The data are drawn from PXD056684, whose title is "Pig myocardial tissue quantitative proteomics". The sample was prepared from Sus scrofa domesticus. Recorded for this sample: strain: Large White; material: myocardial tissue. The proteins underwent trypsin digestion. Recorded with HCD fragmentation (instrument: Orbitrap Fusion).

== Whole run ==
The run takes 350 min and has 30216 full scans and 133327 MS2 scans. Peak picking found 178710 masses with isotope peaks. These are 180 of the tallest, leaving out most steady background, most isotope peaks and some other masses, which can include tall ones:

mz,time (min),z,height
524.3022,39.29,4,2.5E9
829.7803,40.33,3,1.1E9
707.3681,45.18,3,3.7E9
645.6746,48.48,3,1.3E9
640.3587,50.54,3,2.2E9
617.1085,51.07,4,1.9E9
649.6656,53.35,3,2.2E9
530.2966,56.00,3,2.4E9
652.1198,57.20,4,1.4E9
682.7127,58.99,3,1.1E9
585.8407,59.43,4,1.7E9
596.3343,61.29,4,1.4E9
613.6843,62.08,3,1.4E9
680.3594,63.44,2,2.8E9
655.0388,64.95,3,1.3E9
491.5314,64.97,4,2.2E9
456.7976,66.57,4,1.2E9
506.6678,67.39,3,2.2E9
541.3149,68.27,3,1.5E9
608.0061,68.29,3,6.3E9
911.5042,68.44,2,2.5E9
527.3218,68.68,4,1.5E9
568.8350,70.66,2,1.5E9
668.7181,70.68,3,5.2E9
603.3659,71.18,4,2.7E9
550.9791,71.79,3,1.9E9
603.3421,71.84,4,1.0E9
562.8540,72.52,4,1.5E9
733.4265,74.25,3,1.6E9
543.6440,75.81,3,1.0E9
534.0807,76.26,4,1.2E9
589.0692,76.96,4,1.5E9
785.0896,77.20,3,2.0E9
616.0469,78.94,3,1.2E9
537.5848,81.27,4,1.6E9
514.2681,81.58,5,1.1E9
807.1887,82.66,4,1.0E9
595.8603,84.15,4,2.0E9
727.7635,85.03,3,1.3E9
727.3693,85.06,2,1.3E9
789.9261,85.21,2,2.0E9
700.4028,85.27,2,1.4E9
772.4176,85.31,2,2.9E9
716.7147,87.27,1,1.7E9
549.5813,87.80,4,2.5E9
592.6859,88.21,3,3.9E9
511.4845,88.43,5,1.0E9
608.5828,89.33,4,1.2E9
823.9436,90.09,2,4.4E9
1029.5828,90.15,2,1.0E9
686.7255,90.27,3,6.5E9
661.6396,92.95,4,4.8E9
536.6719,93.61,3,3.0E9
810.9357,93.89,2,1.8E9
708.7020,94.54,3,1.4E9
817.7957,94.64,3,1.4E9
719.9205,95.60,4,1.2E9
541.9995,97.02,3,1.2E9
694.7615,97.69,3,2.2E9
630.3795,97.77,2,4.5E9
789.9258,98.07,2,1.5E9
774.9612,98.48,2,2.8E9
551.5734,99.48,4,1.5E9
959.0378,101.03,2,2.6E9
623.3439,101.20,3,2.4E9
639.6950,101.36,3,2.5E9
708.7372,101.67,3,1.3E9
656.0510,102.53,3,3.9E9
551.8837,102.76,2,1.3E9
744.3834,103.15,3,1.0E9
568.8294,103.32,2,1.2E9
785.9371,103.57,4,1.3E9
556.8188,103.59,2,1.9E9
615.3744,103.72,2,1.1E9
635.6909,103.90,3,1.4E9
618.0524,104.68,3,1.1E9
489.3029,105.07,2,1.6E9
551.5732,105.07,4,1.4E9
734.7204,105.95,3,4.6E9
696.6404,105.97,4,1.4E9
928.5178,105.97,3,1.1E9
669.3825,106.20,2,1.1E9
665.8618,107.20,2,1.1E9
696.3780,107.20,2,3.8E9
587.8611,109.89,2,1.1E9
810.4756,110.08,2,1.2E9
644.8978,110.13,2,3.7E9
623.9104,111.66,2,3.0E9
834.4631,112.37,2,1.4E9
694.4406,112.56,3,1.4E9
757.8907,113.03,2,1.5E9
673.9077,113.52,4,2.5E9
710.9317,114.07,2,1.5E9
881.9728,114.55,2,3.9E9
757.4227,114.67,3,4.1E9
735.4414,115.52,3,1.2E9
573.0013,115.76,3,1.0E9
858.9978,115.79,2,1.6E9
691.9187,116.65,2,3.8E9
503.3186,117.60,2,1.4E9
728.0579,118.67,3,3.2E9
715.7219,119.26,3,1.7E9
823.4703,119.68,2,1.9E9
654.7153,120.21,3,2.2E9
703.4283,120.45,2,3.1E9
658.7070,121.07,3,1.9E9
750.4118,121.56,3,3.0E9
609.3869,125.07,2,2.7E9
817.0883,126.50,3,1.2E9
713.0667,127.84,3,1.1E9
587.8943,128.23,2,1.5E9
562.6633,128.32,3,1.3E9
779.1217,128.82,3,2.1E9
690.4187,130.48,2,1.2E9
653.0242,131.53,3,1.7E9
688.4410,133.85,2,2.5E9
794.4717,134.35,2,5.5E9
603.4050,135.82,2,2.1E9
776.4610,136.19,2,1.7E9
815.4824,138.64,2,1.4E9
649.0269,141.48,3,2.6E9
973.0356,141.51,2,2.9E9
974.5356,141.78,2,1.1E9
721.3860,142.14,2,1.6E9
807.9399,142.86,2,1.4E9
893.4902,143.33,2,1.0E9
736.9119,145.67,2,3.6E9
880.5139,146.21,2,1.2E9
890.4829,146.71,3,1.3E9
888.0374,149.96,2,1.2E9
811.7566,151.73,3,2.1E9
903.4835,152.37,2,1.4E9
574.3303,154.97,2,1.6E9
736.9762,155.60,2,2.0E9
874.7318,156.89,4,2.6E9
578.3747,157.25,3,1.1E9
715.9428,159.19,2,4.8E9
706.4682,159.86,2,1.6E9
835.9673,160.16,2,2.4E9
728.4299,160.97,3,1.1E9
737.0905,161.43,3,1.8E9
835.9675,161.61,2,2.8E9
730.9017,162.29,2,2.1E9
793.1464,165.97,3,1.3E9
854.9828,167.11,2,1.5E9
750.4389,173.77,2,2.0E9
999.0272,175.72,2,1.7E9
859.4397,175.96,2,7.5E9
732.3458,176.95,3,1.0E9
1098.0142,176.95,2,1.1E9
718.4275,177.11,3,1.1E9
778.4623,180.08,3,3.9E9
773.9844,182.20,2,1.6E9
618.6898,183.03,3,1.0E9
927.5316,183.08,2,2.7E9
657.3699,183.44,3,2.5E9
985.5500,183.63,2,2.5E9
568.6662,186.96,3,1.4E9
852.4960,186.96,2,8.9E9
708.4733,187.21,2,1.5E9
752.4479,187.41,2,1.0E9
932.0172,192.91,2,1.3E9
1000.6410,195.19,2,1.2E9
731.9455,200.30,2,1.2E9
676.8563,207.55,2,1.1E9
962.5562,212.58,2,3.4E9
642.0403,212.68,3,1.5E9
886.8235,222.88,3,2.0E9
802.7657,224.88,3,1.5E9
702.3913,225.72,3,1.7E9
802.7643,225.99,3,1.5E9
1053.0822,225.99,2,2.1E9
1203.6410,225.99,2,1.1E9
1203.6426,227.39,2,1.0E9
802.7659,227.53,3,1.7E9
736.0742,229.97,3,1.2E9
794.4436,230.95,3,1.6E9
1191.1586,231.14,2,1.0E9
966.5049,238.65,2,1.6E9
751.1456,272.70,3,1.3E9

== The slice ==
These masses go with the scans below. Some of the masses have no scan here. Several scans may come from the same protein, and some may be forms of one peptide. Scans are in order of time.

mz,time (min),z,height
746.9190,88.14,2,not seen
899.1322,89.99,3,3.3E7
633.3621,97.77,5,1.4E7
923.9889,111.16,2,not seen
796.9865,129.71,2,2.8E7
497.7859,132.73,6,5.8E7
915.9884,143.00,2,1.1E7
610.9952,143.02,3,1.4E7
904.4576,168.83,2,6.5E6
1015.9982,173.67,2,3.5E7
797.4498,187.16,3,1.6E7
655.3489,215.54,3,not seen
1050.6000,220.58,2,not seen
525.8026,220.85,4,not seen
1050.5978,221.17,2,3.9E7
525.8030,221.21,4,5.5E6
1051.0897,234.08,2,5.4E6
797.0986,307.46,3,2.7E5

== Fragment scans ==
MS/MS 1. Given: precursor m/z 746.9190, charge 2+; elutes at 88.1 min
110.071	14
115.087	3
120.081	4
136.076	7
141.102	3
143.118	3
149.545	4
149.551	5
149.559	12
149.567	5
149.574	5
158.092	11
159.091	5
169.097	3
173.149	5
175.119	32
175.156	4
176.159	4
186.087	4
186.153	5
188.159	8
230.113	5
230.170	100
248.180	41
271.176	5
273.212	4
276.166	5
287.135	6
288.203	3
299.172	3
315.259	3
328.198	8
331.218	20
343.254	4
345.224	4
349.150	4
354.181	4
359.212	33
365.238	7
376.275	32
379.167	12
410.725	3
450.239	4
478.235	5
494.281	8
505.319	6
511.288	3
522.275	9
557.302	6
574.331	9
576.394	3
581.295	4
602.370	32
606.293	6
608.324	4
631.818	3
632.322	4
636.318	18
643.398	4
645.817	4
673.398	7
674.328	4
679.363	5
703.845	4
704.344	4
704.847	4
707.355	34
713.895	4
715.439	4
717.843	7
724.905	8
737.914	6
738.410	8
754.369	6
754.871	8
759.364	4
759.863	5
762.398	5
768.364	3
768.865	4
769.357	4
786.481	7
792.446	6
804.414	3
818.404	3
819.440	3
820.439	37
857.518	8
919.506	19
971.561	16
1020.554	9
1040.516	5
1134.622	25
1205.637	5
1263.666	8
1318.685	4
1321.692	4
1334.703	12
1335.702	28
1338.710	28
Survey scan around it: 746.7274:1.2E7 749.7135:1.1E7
Assignment: [+229.1629]-EYNALVTQGLR
Match confidence: 0.99
Source protein: Mth938 domain-containing protein (AAMDC, A0A4X1U924)
Assigned peaks: 136.076 Imm-Y; 158.092 y1-NH3; 175.119 y1; 230.170 tag ion; 271.176 y2-NH3; 287.135 int. TQG; 288.203 y2; 299.172 int. NAL; 328.198 y3-NH3; 331.218 a1; 345.224 y3; 349.150 int. YNA; 359.212 b1; 494.281 a2; 522.275 b2; 557.302 y5-NH3; 574.331 y5; 608.324 a3; 636.318 b3; 673.398 y6; 679.363 a4; 707.355 b4; 737.914 prec-H2O(2+); 738.410 prec-NH3(2+); 786.481 y7; 792.446 a5; 820.439 b5; 857.518 y8; 919.506 b6; 971.561 y9; 1020.554 b7; 1134.622 y10; 1205.637 b9

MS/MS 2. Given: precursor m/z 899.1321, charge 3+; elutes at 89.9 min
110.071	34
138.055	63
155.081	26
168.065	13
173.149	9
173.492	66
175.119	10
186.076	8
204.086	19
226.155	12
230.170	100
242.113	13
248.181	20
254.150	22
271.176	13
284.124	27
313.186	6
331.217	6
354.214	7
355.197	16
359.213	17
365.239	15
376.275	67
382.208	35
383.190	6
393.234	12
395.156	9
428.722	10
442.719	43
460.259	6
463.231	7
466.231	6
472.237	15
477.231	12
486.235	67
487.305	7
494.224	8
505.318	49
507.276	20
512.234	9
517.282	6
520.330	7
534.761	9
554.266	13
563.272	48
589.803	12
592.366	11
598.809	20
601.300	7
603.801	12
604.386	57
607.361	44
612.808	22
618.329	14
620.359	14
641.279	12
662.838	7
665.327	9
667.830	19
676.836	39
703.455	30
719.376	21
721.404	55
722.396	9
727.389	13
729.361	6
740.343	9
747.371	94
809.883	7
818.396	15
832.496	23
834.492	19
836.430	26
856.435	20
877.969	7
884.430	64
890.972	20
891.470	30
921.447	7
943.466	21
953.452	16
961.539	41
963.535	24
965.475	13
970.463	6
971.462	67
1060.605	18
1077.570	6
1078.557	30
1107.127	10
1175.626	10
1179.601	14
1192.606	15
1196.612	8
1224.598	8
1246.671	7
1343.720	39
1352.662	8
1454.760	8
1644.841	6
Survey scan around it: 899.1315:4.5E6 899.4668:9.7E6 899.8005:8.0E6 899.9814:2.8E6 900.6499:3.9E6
Assignment: [+229.1629]-ETGTEHSPGVQPADVEEVVEK[+229.1629]
Match confidence: 0.99
Source protein: Mth938 domain-containing protein (AAMDC, A0A4X1U924)
Assigned peaks: 110.071 Imm-H; 155.081 int. PG; 230.170 tag ion; 242.113 int. SPG; 254.150 int. PGV; 284.124 int. PAD; 331.217 a1; 359.213 b1; 376.275 y1; 382.208 int. PGVQ; 383.190 int. PADV; 442.719 b6(2+); 460.259 b2; 477.231 b7-H2O(2+); 486.235 b7(2+); 487.305 y2-H2O; 505.318 y2; 512.234 int. PADVE; 517.282 b3; 534.761 b8(2+); 554.266 b9-H2O(2+); 563.272 b9(2+); 603.801 b10-H2O(2+); 604.386 y3; 612.808 b10(2+); 618.329 b4; 641.279 int. PADVEE; 667.830 b11-H2O(2+); 676.836 b11(2+); 703.455 y4; 719.376 a5; 727.389 y11-H2O(2+); 729.361 b5-H2O; 747.371 b5; 809.883 b14-NH3(2+); 818.396 b14(2+); 832.496 y5; 856.435 a6; 884.430 b6; 943.466 a7; 953.452 b7-H2O; 961.539 y6; 971.462 b7; 1060.605 y7; 1175.626 y8; 1196.612 a10; 1224.598 b10; 1246.671 y9; 1343.720 y10; 1352.662 b11; 1454.760 y11-NH3

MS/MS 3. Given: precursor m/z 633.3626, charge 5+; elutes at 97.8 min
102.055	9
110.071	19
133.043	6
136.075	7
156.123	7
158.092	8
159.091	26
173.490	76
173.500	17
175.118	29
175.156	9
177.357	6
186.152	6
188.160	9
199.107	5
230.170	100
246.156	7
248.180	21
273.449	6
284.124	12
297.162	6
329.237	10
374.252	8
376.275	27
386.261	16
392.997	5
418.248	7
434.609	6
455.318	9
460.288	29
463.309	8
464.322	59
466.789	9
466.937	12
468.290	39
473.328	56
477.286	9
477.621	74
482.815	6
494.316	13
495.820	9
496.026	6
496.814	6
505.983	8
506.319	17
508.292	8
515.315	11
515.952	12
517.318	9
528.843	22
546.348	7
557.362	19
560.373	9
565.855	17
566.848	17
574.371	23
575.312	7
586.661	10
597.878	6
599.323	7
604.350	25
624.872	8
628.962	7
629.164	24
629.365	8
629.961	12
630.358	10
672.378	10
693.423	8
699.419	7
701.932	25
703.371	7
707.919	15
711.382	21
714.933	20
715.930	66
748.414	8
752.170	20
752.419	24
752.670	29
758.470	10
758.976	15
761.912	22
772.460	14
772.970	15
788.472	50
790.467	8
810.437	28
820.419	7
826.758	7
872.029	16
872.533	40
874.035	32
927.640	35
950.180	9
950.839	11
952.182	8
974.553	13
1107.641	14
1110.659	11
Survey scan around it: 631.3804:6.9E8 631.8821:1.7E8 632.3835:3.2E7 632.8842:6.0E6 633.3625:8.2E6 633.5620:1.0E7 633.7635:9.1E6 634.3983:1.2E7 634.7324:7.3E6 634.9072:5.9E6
Assignment: [+229.1629]-RYAGLK[+229.1629]PGELPTC[+57.0215]ESLK[+229.1629]DTIAR
Match confidence: 0.99
Source protein: Phosphoglycerate mutase (PGAM2, B5KJG2)
Assigned peaks: 102.055 Imm-E; 133.043 Imm-C(cam); 136.075 Imm-Y; 158.092 y1-NH3; 175.118 y1; 230.170 tag ion; 246.156 y2; 284.124 int. PGE; 434.609 b8(3+); 460.288 y4; 466.789 y6(2+); 477.621 b9(3+); 515.315 b10(3+); 565.855 b6-NH3(2+); 566.848 y8(2+); 574.371 b6(2+); 575.312 y5; 629.961 prec-NH3(5+); 711.382 y10(2+); 715.930 b9(2+); 761.912 y11(2+); 772.460 b10(2+); 790.467 b5; 810.437 y12(2+)

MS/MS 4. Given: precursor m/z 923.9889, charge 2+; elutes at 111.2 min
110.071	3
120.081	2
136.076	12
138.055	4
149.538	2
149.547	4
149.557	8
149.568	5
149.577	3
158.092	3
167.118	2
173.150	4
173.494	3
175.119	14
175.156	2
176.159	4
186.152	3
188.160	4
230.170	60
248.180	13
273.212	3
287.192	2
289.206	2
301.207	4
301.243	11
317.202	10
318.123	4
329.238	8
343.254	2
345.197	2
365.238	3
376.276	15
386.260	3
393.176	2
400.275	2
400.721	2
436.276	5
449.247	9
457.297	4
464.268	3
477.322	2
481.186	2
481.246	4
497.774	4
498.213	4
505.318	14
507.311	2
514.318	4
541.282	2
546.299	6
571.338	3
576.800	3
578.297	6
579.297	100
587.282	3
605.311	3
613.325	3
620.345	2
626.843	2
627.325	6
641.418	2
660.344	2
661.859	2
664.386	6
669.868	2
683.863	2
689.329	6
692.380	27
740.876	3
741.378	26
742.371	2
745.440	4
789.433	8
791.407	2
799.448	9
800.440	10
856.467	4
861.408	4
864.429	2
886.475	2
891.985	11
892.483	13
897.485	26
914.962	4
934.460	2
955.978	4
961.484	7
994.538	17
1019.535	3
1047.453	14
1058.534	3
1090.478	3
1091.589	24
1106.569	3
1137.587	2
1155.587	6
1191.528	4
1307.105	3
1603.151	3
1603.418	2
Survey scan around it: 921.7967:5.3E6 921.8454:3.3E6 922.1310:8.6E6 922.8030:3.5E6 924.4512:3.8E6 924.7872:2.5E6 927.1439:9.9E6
Assignment: [+229.1629]-SFDIPPPPM[+15.9949]DEK[+229.1629]
Match confidence: 0.99
Source protein: Phosphoglycerate mutase (PGAM2, B5KJG2)
Assigned peaks: 120.081 Imm-F; 230.170 tag ion; 289.206 a1; 317.202 b1; 376.276 y1; 436.276 a2; 449.247 y6-CH4SO(2+); 464.268 b2; 481.246 y6(2+); 505.318 y2; 546.299 y8-CH4SO(2+); 578.297 y8(2+); 579.297 b3; 620.345 y3; 664.386 a4; 692.380 b4; 789.433 b5; 864.429 y5; 891.985 prec-CH4SO(2+); 892.483 prec-CH4SO(2+) isotope; 897.485 y6-CH4SO; 961.484 y6; 994.538 y7-CH4SO; 1058.534 y7; 1091.589 y8-CH4SO; 1137.587 y8-H2O; 1155.587 y8

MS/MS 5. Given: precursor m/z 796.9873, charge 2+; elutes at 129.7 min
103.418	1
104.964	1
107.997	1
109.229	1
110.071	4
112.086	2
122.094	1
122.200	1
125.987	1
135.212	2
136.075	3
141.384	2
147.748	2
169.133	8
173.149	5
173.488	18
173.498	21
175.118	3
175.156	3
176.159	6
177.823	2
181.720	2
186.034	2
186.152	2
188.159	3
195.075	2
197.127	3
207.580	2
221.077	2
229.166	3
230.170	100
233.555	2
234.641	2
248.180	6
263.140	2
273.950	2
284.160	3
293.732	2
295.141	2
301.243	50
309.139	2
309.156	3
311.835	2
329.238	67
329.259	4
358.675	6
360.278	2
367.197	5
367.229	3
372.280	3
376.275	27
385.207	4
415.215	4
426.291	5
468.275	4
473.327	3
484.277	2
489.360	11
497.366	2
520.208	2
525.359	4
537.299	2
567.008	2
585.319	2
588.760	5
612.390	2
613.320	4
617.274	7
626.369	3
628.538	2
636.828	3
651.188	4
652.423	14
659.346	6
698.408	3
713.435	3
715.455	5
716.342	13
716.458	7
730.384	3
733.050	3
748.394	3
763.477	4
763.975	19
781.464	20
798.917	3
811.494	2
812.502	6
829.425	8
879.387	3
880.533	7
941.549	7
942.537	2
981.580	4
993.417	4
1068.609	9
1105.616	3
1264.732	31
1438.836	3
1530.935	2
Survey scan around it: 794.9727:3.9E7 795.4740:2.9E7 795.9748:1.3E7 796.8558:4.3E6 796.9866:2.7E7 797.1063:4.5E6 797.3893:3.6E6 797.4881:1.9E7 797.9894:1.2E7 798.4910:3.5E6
Assignment: [+229.1629]-VPVSTVEYLK[+229.1629]
Match confidence: 0.99
Source protein: Mth938 domain-containing protein (AAMDC, A0A4X1U924)
Assigned peaks: 136.075 Imm-Y; 169.133 int. PV-CO; 197.127 int. PV; 230.170 tag ion; 284.160 int. PVS; 301.243 a1; 329.238 b1; 376.275 y1; 385.207 int. PVST; 426.291 b2; 484.277 int. PVSTV; 489.360 y2; 497.366 a3; 525.359 b3; 612.390 b4; 613.320 int. PVSTVE; 652.423 y3; 713.435 b5; 781.464 y4; 812.502 b6; 880.533 y5; 941.549 b7; 981.580 y6; 1068.609 y7; 1264.732 y9

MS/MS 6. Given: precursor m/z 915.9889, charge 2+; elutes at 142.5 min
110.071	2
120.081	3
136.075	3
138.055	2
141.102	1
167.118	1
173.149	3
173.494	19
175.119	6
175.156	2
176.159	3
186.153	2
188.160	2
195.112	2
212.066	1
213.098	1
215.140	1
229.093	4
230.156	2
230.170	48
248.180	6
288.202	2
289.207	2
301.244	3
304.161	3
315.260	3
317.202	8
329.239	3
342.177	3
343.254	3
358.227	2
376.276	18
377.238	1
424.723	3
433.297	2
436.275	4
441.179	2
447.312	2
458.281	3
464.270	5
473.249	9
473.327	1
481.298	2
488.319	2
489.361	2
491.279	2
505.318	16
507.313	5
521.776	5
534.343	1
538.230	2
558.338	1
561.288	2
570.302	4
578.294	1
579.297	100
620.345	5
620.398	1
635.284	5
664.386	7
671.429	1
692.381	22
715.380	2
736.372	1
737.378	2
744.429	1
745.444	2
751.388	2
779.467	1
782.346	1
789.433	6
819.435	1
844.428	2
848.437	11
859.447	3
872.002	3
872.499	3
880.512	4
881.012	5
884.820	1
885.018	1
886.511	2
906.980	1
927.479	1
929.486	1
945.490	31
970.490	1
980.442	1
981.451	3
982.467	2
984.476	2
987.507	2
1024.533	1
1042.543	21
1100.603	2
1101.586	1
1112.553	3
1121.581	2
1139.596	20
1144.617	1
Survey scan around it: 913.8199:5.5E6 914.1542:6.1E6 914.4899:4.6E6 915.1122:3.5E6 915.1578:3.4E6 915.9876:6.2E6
Relative to scan 4, the neutral mass is about 16.00 Da lighter. Recurring here: that scan's b1, b2, b3, b4, b5, y1, y2 and y3. Moved by the same mass, divided by the ion's charge: scan 4's y5 to 848.437, y6 to 945.490, y6(2+) to 473.249, y7 to 1042.543, y8 to 1139.596.
Assignment: [+229.1629]-SFDIPPPPMDEK[+229.1629]
Match confidence: 0.99
Source protein: Phosphoglycerate mutase (PGAM2, B5KJG2)
Assigned peaks: 120.081 Imm-F; 167.118 int. PP-CO; 195.112 int. PP; 230.170 tag ion; 289.207 a1; 317.202 b1; 376.276 y1; 436.275 a2; 441.179 int. PPMD; 464.270 b2; 473.249 y6(2+); 505.318 y2; 521.776 y7(2+); 538.230 int. PPPMD; 561.288 b3-H2O; 570.302 y8(2+); 579.297 b3; 620.345 y3; 635.284 int. PPPPMD; 664.386 a4; 692.381 b4; 751.388 y4; 789.433 b5; 848.437 y5; 906.980 prec-H2O(2+); 927.479 y6-H2O; 945.490 y6; 1024.533 y7-H2O; 1042.543 y7; 1121.581 y8-H2O; 1139.596 y8

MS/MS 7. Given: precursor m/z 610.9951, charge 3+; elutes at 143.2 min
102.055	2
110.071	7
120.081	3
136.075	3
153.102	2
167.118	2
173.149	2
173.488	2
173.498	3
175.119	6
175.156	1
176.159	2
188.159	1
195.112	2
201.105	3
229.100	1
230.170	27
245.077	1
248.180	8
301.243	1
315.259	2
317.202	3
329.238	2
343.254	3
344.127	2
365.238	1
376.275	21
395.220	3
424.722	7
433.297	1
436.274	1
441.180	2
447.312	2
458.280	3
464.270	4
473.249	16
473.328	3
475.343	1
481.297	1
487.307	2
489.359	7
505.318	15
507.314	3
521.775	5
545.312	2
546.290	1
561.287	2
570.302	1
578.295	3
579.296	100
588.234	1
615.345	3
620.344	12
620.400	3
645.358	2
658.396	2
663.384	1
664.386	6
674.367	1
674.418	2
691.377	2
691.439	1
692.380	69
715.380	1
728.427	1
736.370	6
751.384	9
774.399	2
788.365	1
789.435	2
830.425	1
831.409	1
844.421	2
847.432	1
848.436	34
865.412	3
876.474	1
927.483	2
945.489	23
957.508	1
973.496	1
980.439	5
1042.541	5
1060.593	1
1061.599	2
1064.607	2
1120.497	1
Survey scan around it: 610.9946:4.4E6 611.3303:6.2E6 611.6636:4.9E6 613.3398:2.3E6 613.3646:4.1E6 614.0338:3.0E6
Same neutral mass as scan 6, in a different charge state. The peaks in common include that scan's y3, y4, y5, y6, y6(2+), y7, y7(2+) and y8(2+).
Assignment: [+229.1629]-SFDIPPPPMDEK[+229.1629]
Match confidence: 0.99
Source protein: Phosphoglycerate mutase (PGAM2, B5KJG2)
Assigned peaks: 102.055 Imm-E; 120.081 Imm-F; 167.118 int. PP-CO; 195.112 int. PP; 201.105 int. PM-CO; 229.100 int. PM; 230.170 tag ion; 245.077 int. DE; 317.202 b1; 344.127 int. PMD; 376.275 y1; 424.722 y5(2+); 436.274 a2; 441.180 int. PPMD; 464.270 b2; 473.249 y6(2+); 487.307 y2-H2O; 505.318 y2; 521.775 y7(2+); 561.287 b3-H2O; 570.302 y8(2+); 579.296 b3; 620.344 y3; 664.386 a4; 674.367 b4-H2O; 692.380 b4; 751.384 y4; 789.435 b5; 830.425 y5-H2O; 831.409 y5-NH3; 848.436 y5; 927.483 y6-H2O; 945.489 y6; 1042.541 y7
Probably co-isolated: [+229.1629]-ISDLLSSVR, charge 2, m/z 609.87; its peaks: 175.119 y1; 545.312 b3; 658.396 b4; 674.418 y6; 876.474 y8

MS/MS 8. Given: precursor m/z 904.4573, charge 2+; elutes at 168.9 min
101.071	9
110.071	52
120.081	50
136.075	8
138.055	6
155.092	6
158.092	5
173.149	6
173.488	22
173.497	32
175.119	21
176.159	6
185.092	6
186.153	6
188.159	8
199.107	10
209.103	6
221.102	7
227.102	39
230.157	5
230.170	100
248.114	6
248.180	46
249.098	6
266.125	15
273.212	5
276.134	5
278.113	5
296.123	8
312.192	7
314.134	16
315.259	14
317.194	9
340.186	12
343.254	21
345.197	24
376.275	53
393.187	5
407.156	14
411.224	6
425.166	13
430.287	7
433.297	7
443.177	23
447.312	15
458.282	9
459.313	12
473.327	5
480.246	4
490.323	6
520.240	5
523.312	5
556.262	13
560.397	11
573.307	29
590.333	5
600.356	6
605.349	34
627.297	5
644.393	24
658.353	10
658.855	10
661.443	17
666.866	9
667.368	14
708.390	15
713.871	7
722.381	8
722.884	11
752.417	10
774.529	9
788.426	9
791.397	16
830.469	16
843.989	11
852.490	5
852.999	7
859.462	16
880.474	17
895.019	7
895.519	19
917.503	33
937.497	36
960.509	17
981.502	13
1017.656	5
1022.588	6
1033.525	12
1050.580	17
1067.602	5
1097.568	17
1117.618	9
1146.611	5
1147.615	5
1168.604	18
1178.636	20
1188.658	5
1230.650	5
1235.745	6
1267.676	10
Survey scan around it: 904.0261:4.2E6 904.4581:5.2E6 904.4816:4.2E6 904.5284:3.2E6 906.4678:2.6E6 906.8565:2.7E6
Assignment: [+42.0106]-SSPEIASLSWGQM[+15.9949]K[+229.1629]
Match confidence: 0.90
Source protein: Mth938 domain-containing protein (AAMDC, A0A4X1U924)
Assigned peaks: 101.071 Imm-Q; 230.170 tag ion; 296.123 b3-H2O; 314.134 b3; 376.275 y1; 425.166 b4-H2O; 443.177 b4; 459.313 y2-CH4SO; 523.312 y2; 556.262 b5; 627.297 b6; 644.393 y4-CH4SO; 708.390 y4; 830.469 y5-CH4SO; 917.503 y6-CH4SO; 981.502 y6; 1117.618 y8-CH4SO; 1188.658 y9-CH4SO

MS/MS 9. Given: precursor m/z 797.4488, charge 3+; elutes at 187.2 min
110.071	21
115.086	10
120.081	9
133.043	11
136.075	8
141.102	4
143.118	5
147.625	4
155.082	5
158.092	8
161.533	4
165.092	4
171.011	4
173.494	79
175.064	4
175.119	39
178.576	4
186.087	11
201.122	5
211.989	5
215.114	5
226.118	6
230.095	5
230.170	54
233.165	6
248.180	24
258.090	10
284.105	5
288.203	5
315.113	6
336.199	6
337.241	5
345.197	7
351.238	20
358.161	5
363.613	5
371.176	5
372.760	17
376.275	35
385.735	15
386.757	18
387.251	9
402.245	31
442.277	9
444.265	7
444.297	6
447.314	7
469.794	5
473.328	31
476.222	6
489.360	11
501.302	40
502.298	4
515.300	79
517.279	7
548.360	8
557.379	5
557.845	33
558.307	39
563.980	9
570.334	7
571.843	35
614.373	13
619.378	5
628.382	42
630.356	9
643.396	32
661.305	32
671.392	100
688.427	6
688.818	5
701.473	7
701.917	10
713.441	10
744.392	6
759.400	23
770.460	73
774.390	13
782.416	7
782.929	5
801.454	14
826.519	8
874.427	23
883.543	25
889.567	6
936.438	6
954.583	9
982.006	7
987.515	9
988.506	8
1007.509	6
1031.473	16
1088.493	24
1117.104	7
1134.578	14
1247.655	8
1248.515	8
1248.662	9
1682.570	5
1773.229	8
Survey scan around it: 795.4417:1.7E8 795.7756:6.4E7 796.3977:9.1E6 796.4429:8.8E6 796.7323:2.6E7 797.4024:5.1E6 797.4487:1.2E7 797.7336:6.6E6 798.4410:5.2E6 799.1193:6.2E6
Assignment: [+229.1629]-K[+229.1629]NAPC[+57.0215]ILFIDEIDAVGR picked at isotope +1
Match confidence: 0.90
Assigned peaks: 120.081 Imm-F; 133.043 Imm-C(cam); 158.092 y1-NH3; 175.119 y1; 215.114 y2-NH3; 230.170 tag ion; 351.238 b2(2+); 358.161 int. IDE; 371.176 int. PC[+57.0215]I; 386.757 b3(2+); 402.245 y4; 515.300 b5(2+); 571.843 b6(2+); 619.378 b7-H2O(2+); 628.382 b7(2+); 630.356 y6; 701.473 b2; 701.917 b8(2+); 759.400 y7; 874.427 y8; 987.515 y9; 1134.578 y10; 1247.655 y11; 1248.662 y11 isotope
Probably co-isolated: [+229.1629]-DVGGIVLANAC[+57.0215]GPC[+57.0215]IGQWDR, charge 3, m/z 796.40; its peaks: 444.265 b2; 476.222 y3; 558.307 b4; 661.305 y5; 671.392 b5; 770.460 b6; 774.390 y6; 883.543 b7; 954.583 b8; 1031.473 y8; 1088.493 y9

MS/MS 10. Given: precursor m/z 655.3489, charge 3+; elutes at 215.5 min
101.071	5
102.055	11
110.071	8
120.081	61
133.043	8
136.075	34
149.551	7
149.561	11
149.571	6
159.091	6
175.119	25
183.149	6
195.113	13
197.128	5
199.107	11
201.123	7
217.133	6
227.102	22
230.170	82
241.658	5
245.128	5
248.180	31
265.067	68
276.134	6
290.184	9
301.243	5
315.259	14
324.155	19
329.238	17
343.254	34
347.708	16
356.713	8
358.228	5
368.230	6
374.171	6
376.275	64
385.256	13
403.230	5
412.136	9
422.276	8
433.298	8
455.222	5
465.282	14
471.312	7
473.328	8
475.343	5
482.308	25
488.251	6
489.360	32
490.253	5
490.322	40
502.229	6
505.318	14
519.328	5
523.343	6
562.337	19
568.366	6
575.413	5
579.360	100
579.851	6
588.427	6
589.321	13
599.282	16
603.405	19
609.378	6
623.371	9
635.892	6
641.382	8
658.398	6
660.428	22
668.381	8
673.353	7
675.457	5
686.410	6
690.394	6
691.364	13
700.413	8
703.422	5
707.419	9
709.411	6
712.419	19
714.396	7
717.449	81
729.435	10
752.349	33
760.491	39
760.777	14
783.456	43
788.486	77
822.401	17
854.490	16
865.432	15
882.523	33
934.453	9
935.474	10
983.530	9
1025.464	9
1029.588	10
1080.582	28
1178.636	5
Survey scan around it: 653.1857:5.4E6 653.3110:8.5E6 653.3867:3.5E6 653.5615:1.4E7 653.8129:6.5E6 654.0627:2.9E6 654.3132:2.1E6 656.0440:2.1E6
Assignment: [+229.1629]-MEFDIC[+57.0215]YTSVLK[+229.1629]
Match confidence: 0.99
Source protein: Phosphoglycerate mutase (PGAM2, B5KJG2)
Assigned peaks: 102.055 Imm-E; 120.081 Imm-F; 133.043 Imm-C(cam); 136.075 Imm-Y; 230.170 tag ion; 376.275 y1; 489.360 y2; 490.253 b2; 588.427 y3; 675.457 y4; 752.349 b4; 865.432 b5; 1025.464 b6
Probably co-isolated: [+229.1629]-LFIGGAPPEFQPPPLR, charge 3, m/z 655.71; its peaks: 175.119 y1; 385.256 y3; 482.308 y4; 490.322 b2; 579.360 y5; 603.405 b3; 660.428 b4; 707.419 y6; 717.449 b5; 788.486 b6; 854.490 y7; 983.530 y8; 1080.582 y9

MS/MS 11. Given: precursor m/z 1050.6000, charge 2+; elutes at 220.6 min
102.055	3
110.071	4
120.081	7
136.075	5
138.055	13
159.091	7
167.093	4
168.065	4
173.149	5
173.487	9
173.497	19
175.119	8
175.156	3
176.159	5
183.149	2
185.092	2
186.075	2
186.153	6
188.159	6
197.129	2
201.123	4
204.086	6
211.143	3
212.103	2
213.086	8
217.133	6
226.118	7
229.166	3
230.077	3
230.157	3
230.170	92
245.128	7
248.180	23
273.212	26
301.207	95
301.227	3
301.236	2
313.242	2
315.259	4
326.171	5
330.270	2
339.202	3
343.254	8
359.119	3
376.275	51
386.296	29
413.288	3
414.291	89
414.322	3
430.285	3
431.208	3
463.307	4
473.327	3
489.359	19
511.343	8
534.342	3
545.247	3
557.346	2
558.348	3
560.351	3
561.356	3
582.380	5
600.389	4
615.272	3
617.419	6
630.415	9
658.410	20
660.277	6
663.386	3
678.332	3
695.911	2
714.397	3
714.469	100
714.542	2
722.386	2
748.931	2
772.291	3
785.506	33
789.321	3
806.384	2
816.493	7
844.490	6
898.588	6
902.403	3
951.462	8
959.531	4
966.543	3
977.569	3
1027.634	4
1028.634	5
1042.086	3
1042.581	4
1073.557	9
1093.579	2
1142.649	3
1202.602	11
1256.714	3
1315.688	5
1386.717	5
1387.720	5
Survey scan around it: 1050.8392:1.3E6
Assignment: [+229.1629]-ALPFWNDEIAPQIK[+229.1629]
Match confidence: 0.99
Source protein: Phosphoglycerate mutase (PGAM2, B5KJG2)
Assigned peaks: 102.055 Imm-E; 120.081 Imm-F; 159.091 Imm-W; 183.149 int. LP-CO; 211.143 int. LP; 217.133 int. PF-CO; 226.118 int. PQ; 230.077 int. ND; 230.170 tag ion; 245.128 int. PF; 273.212 a1; 301.207 b1; 339.202 int. PQI; 359.119 int. NDE; 376.275 y1; 386.296 a2; 414.291 b2; 431.208 int. PFW; 489.359 y2; 511.343 b3; 545.247 int. PFWN; 600.389 y3-NH3; 617.419 y3; 630.415 a4; 658.410 b4; 660.277 int. PFWND; 714.469 y4; 785.506 y5; 789.321 int. PFWNDE; 816.493 a5; 844.490 b5; 898.588 y6; 1027.634 y7; 1028.634 y7 isotope; 1042.086 prec-NH3(2+); 1042.581 prec-NH3(2+) isotope; 1073.557 b7; 1142.649 y8; 1202.602 b8; 1315.688 b9; 1386.717 b10; 1387.720 b10 isotope

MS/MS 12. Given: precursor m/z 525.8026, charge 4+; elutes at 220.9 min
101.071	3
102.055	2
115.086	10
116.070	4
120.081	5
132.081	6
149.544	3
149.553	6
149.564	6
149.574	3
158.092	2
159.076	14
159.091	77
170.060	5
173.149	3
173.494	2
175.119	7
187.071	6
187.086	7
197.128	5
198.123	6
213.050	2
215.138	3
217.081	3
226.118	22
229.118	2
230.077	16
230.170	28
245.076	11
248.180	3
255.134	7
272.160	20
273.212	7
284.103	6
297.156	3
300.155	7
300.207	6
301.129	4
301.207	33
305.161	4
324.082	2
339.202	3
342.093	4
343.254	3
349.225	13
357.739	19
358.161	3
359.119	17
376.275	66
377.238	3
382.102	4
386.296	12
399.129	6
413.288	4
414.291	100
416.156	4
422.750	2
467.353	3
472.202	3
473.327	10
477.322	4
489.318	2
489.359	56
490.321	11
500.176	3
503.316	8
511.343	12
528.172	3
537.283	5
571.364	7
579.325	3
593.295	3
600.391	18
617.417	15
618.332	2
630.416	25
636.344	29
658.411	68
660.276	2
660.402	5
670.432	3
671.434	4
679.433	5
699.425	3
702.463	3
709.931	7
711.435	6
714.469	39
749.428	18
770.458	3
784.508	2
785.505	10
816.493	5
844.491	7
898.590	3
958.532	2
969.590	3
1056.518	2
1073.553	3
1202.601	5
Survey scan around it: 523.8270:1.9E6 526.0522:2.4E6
Same neutral mass as scan 11, in a different charge state and at about the same time. Shared peaks include scan 11's b7, b8, y1, y2, y3, y4, y5 and y6.
Assignment: [+229.1629]-ALPFWNDEIAPQIK[+229.1629]
Match confidence: 0.99
Source protein: Phosphoglycerate mutase (PGAM2, B5KJG2)
Assigned peaks: 101.071 Imm-Q; 102.055 Imm-E; 120.081 Imm-F; 159.091 Imm-W; 198.123 int. PQ-CO; 217.081 int. DE-CO; 226.118 int. PQ; 230.077 int. ND; 230.170 tag ion; 245.076 int. DE; 273.212 a1; 297.156 int. APQ; 301.129 int. WN; 301.207 b1; 339.202 int. PQI; 349.225 y4-NH3(2+); 357.739 y4(2+); 358.161 int. DEI; 359.119 int. NDE; 376.275 y1; 386.296 a2; 414.291 b2; 416.156 int. WND; 472.202 int. NDEI; 489.359 y2; 511.343 b3; 600.391 y3-NH3; 617.417 y3; 630.416 a4; 658.411 b4; 660.276 int. PFWND; 714.469 y4; 785.505 y5; 816.493 a5; 844.491 b5; 898.590 y6; 958.532 b6; 1073.553 b7; 1202.601 b8

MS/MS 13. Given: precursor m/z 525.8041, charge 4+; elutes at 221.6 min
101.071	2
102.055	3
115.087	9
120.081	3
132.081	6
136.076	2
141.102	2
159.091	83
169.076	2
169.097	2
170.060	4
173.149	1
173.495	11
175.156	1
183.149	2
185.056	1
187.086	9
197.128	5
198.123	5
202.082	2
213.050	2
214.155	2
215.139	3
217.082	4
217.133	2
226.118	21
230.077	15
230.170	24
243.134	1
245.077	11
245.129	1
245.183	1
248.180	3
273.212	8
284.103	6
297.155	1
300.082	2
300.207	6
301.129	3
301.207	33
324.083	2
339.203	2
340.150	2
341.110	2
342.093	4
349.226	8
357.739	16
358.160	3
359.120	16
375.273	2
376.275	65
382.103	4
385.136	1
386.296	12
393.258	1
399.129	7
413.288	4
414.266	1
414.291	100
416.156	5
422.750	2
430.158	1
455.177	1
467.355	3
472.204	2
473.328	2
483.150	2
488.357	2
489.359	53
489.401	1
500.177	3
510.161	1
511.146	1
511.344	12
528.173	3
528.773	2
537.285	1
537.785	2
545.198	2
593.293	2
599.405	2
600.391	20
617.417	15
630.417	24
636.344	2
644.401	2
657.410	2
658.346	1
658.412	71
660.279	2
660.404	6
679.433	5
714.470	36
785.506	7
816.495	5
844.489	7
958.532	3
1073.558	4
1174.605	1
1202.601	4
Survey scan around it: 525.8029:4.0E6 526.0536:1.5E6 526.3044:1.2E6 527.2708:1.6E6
The same neutral mass as scan 11, in a different charge state. Recurring here: scan 11's b5, b7, b8, y1, y2, y3, y4 and y5.
Assignment: [+229.1629]-ALPFWNDEIAPQIK[+229.1629]
Match confidence: 0.99
Source protein: Phosphoglycerate mutase (PGAM2, B5KJG2)
Assigned peaks: 101.071 Imm-Q; 102.055 Imm-E; 120.081 Imm-F; 141.102 int. AP-CO; 159.091 Imm-W; 169.097 int. AP; 198.123 int. PQ-CO; 202.082 int. ND-CO; 215.139 int. EI-CO; 217.082 int. DE-CO; 217.133 int. PF-CO; 226.118 int. PQ; 230.077 int. ND; 230.170 tag ion; 243.134 int. EI; 245.077 int. DE; 245.129 int. PF; 245.183 y2(2+); 273.212 a1; 297.155 int. APQ; 301.129 int. WN; 301.207 b1; 339.203 int. PQI; 340.150 int. DEI-H2O; 341.110 int. NDE-H2O; 349.226 y4-NH3(2+); 357.739 y4(2+); 358.160 int. DEI; 359.120 int. NDE; 376.275 y1; 386.296 a2; 393.258 y5(2+); 414.291 b2; 416.156 int. WND; 472.204 int. NDEI; 489.359 y2; 511.344 b3; 545.198 int. WNDE; 599.405 y3-H2O; 600.391 y3-NH3; 617.417 y3; 630.417 a4; 658.412 b4; 660.279 int. PFWND; 714.470 y4; 785.506 y5; 816.495 a5; 844.489 b5; 958.532 b6; 1073.558 b7; 1174.605 a8; 1202.601 b8

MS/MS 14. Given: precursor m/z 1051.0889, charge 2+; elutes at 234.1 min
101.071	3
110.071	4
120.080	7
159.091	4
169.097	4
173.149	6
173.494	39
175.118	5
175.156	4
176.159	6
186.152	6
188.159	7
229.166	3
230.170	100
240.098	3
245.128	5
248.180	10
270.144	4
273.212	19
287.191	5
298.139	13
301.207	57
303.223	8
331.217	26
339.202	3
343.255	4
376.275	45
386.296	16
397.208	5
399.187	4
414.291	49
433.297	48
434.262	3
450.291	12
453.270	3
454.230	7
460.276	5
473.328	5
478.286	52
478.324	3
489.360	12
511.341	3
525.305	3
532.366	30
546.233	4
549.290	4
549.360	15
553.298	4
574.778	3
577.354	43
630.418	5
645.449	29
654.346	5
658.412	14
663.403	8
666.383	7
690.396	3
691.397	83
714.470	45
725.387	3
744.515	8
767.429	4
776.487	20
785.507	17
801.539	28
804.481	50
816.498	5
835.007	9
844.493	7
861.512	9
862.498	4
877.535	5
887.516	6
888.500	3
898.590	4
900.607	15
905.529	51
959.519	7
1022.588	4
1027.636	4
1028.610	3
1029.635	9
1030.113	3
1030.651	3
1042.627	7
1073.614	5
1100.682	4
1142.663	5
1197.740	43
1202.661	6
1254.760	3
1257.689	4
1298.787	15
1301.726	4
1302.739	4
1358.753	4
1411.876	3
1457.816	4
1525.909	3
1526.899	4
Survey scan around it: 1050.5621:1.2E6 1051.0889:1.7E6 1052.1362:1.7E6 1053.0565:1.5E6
Relative to scan 13, the neutral mass is about 0.98 Da heavier. Recurring here: scan 13's b2, b3, b4, b5, y1, y2, y4 and y5. Moved by the same mass: scan 13's b6 to 959.519.
Assignment: [+229.1629]-ALPFWN[+0.9840]DEIAPQIK[+229.1629]
Match confidence: 0.99
Source protein: Phosphoglycerate mutase (PGAM2, B5KJG2)
Assigned peaks: 101.071 Imm-Q; 120.080 Imm-F; 159.091 Imm-W; 230.170 tag ion; 273.212 a1; 301.207 b1; 339.202 int. PQI; 376.275 y1; 386.296 a2; 414.291 b2; 489.360 y2; 511.341 b3; 546.233 int. PFWN[+0.9840]; 630.418 a4; 658.412 b4; 714.470 y4; 785.507 y5; 816.498 a5; 844.493 b5; 898.590 y6; 959.519 b6; 1027.636 y7; 1142.663 y8; 1257.689 y9

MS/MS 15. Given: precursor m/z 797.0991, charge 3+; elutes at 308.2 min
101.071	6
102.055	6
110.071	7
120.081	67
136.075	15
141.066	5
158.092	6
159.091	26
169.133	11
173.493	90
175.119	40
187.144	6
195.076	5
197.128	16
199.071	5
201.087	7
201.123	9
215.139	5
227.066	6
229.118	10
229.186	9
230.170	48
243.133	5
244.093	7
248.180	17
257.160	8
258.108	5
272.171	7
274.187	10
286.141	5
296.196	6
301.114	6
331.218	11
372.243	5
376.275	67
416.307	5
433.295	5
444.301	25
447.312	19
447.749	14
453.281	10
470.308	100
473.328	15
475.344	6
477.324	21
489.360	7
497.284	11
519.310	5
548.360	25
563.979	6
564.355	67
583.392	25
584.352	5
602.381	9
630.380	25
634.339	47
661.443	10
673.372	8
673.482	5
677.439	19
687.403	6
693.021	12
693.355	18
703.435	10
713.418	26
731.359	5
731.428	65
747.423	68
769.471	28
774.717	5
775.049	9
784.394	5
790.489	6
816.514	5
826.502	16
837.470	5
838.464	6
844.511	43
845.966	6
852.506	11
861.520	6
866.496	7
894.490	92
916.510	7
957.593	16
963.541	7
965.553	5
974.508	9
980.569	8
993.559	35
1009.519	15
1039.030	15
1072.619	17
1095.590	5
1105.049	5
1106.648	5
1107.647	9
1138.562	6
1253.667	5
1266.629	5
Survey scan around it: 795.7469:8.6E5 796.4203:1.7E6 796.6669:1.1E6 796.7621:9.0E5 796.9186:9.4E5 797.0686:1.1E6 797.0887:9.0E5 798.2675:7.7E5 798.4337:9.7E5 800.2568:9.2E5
Assignment: [+229.1629]-TLWTILDGTDQM[+15.9949]WLPVVR
Match confidence: 0.99
Source protein: Phosphoglycerate mutase (PGAM2, B5KJG2)
Assigned peaks: 101.071 Imm-Q; 158.092 y1-NH3; 159.091 Imm-W; 175.119 y1; 230.170 tag ion; 257.160 y2-NH3; 274.187 y2; 286.141 int. LDG; 296.196 int. PVV; 331.218 b1; 416.307 a2; 444.301 b2; 453.281 y4-NH3; 470.308 y4; 583.392 y5; 602.381 a3; 630.380 b3; 703.435 a4; 713.418 b4-H2O; 731.428 b4; 769.471 y6; 816.514 a5; 826.502 b5-H2O; 844.511 b5; 852.506 y7-CH4SO; 916.510 y7; 957.593 b6; 980.569 y8-CH4SO; 1072.619 b7; 1095.590 y9-CH4SO; 1253.667 y11-CH4SO

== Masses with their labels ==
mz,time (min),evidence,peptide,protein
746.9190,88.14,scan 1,[+229.1629]-EYNALVTQGLR,AAMDC
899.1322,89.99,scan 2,[+229.1629]-ETGTEHSPGVQPADVEEVVEK[+229.1629],AAMDC
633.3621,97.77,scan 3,[+229.1629]-RYAGLK[+229.1629]PGELPTC[+57.0215]ESLK[+229.1629]DTIAR,PGAM2
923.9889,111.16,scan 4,[+229.1629]-SFDIPPPPM[+15.9949]DEK[+229.1629],PGAM2
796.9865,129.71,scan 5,[+229.1629]-VPVSTVEYLK[+229.1629],AAMDC
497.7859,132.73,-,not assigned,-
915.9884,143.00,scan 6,[+229.1629]-SFDIPPPPMDEK[+229.1629],PGAM2
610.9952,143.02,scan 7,[+229.1629]-SFDIPPPPMDEK[+229.1629],PGAM2
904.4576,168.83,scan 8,[+42.0106]-SSPEIASLSWGQM[+15.9949]K[+229.1629],AAMDC
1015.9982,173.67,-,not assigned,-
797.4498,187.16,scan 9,[+229.1629]-K[+229.1629]NAPC[+57.0215]ILFIDEIDAVGR picked at isotope +1,-
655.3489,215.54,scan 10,[+229.1629]-MEFDIC[+57.0215]YTSVLK[+229.1629],PGAM2
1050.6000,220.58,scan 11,[+229.1629]-ALPFWNDEIAPQIK[+229.1629],PGAM2
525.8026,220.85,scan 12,[+229.1629]-ALPFWNDEIAPQIK[+229.1629],PGAM2
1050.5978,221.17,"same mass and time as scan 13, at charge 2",[+229.1629]-ALPFWNDEIAPQIK[+229.1629],PGAM2
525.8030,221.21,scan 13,[+229.1629]-ALPFWNDEIAPQIK[+229.1629],PGAM2
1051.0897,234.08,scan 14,[+229.1629]-ALPFWN[+0.9840]DEIAPQIK[+229.1629],PGAM2
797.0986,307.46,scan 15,[+229.1629]-TLWTILDGTDQM[+15.9949]WLPVVR,PGAM2

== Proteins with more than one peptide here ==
- Scans 1, 2, 5 and 8: 4 peptides of Mth938 domain-containing protein (AAMDC, A0A4X1U924). These scans cover residues 9-22, 47-67, 84-93 and 110-120 of its 129 residues.
- Scans 3, 4, 6, 7, 10, 11, 12, 13, 14 and 15: 5 peptides of Phosphoglycerate mutase (PGAM2, B5KJG2). These scans cover residues 50-61, 66-83, 118-129 and 141-176 of its 253 residues.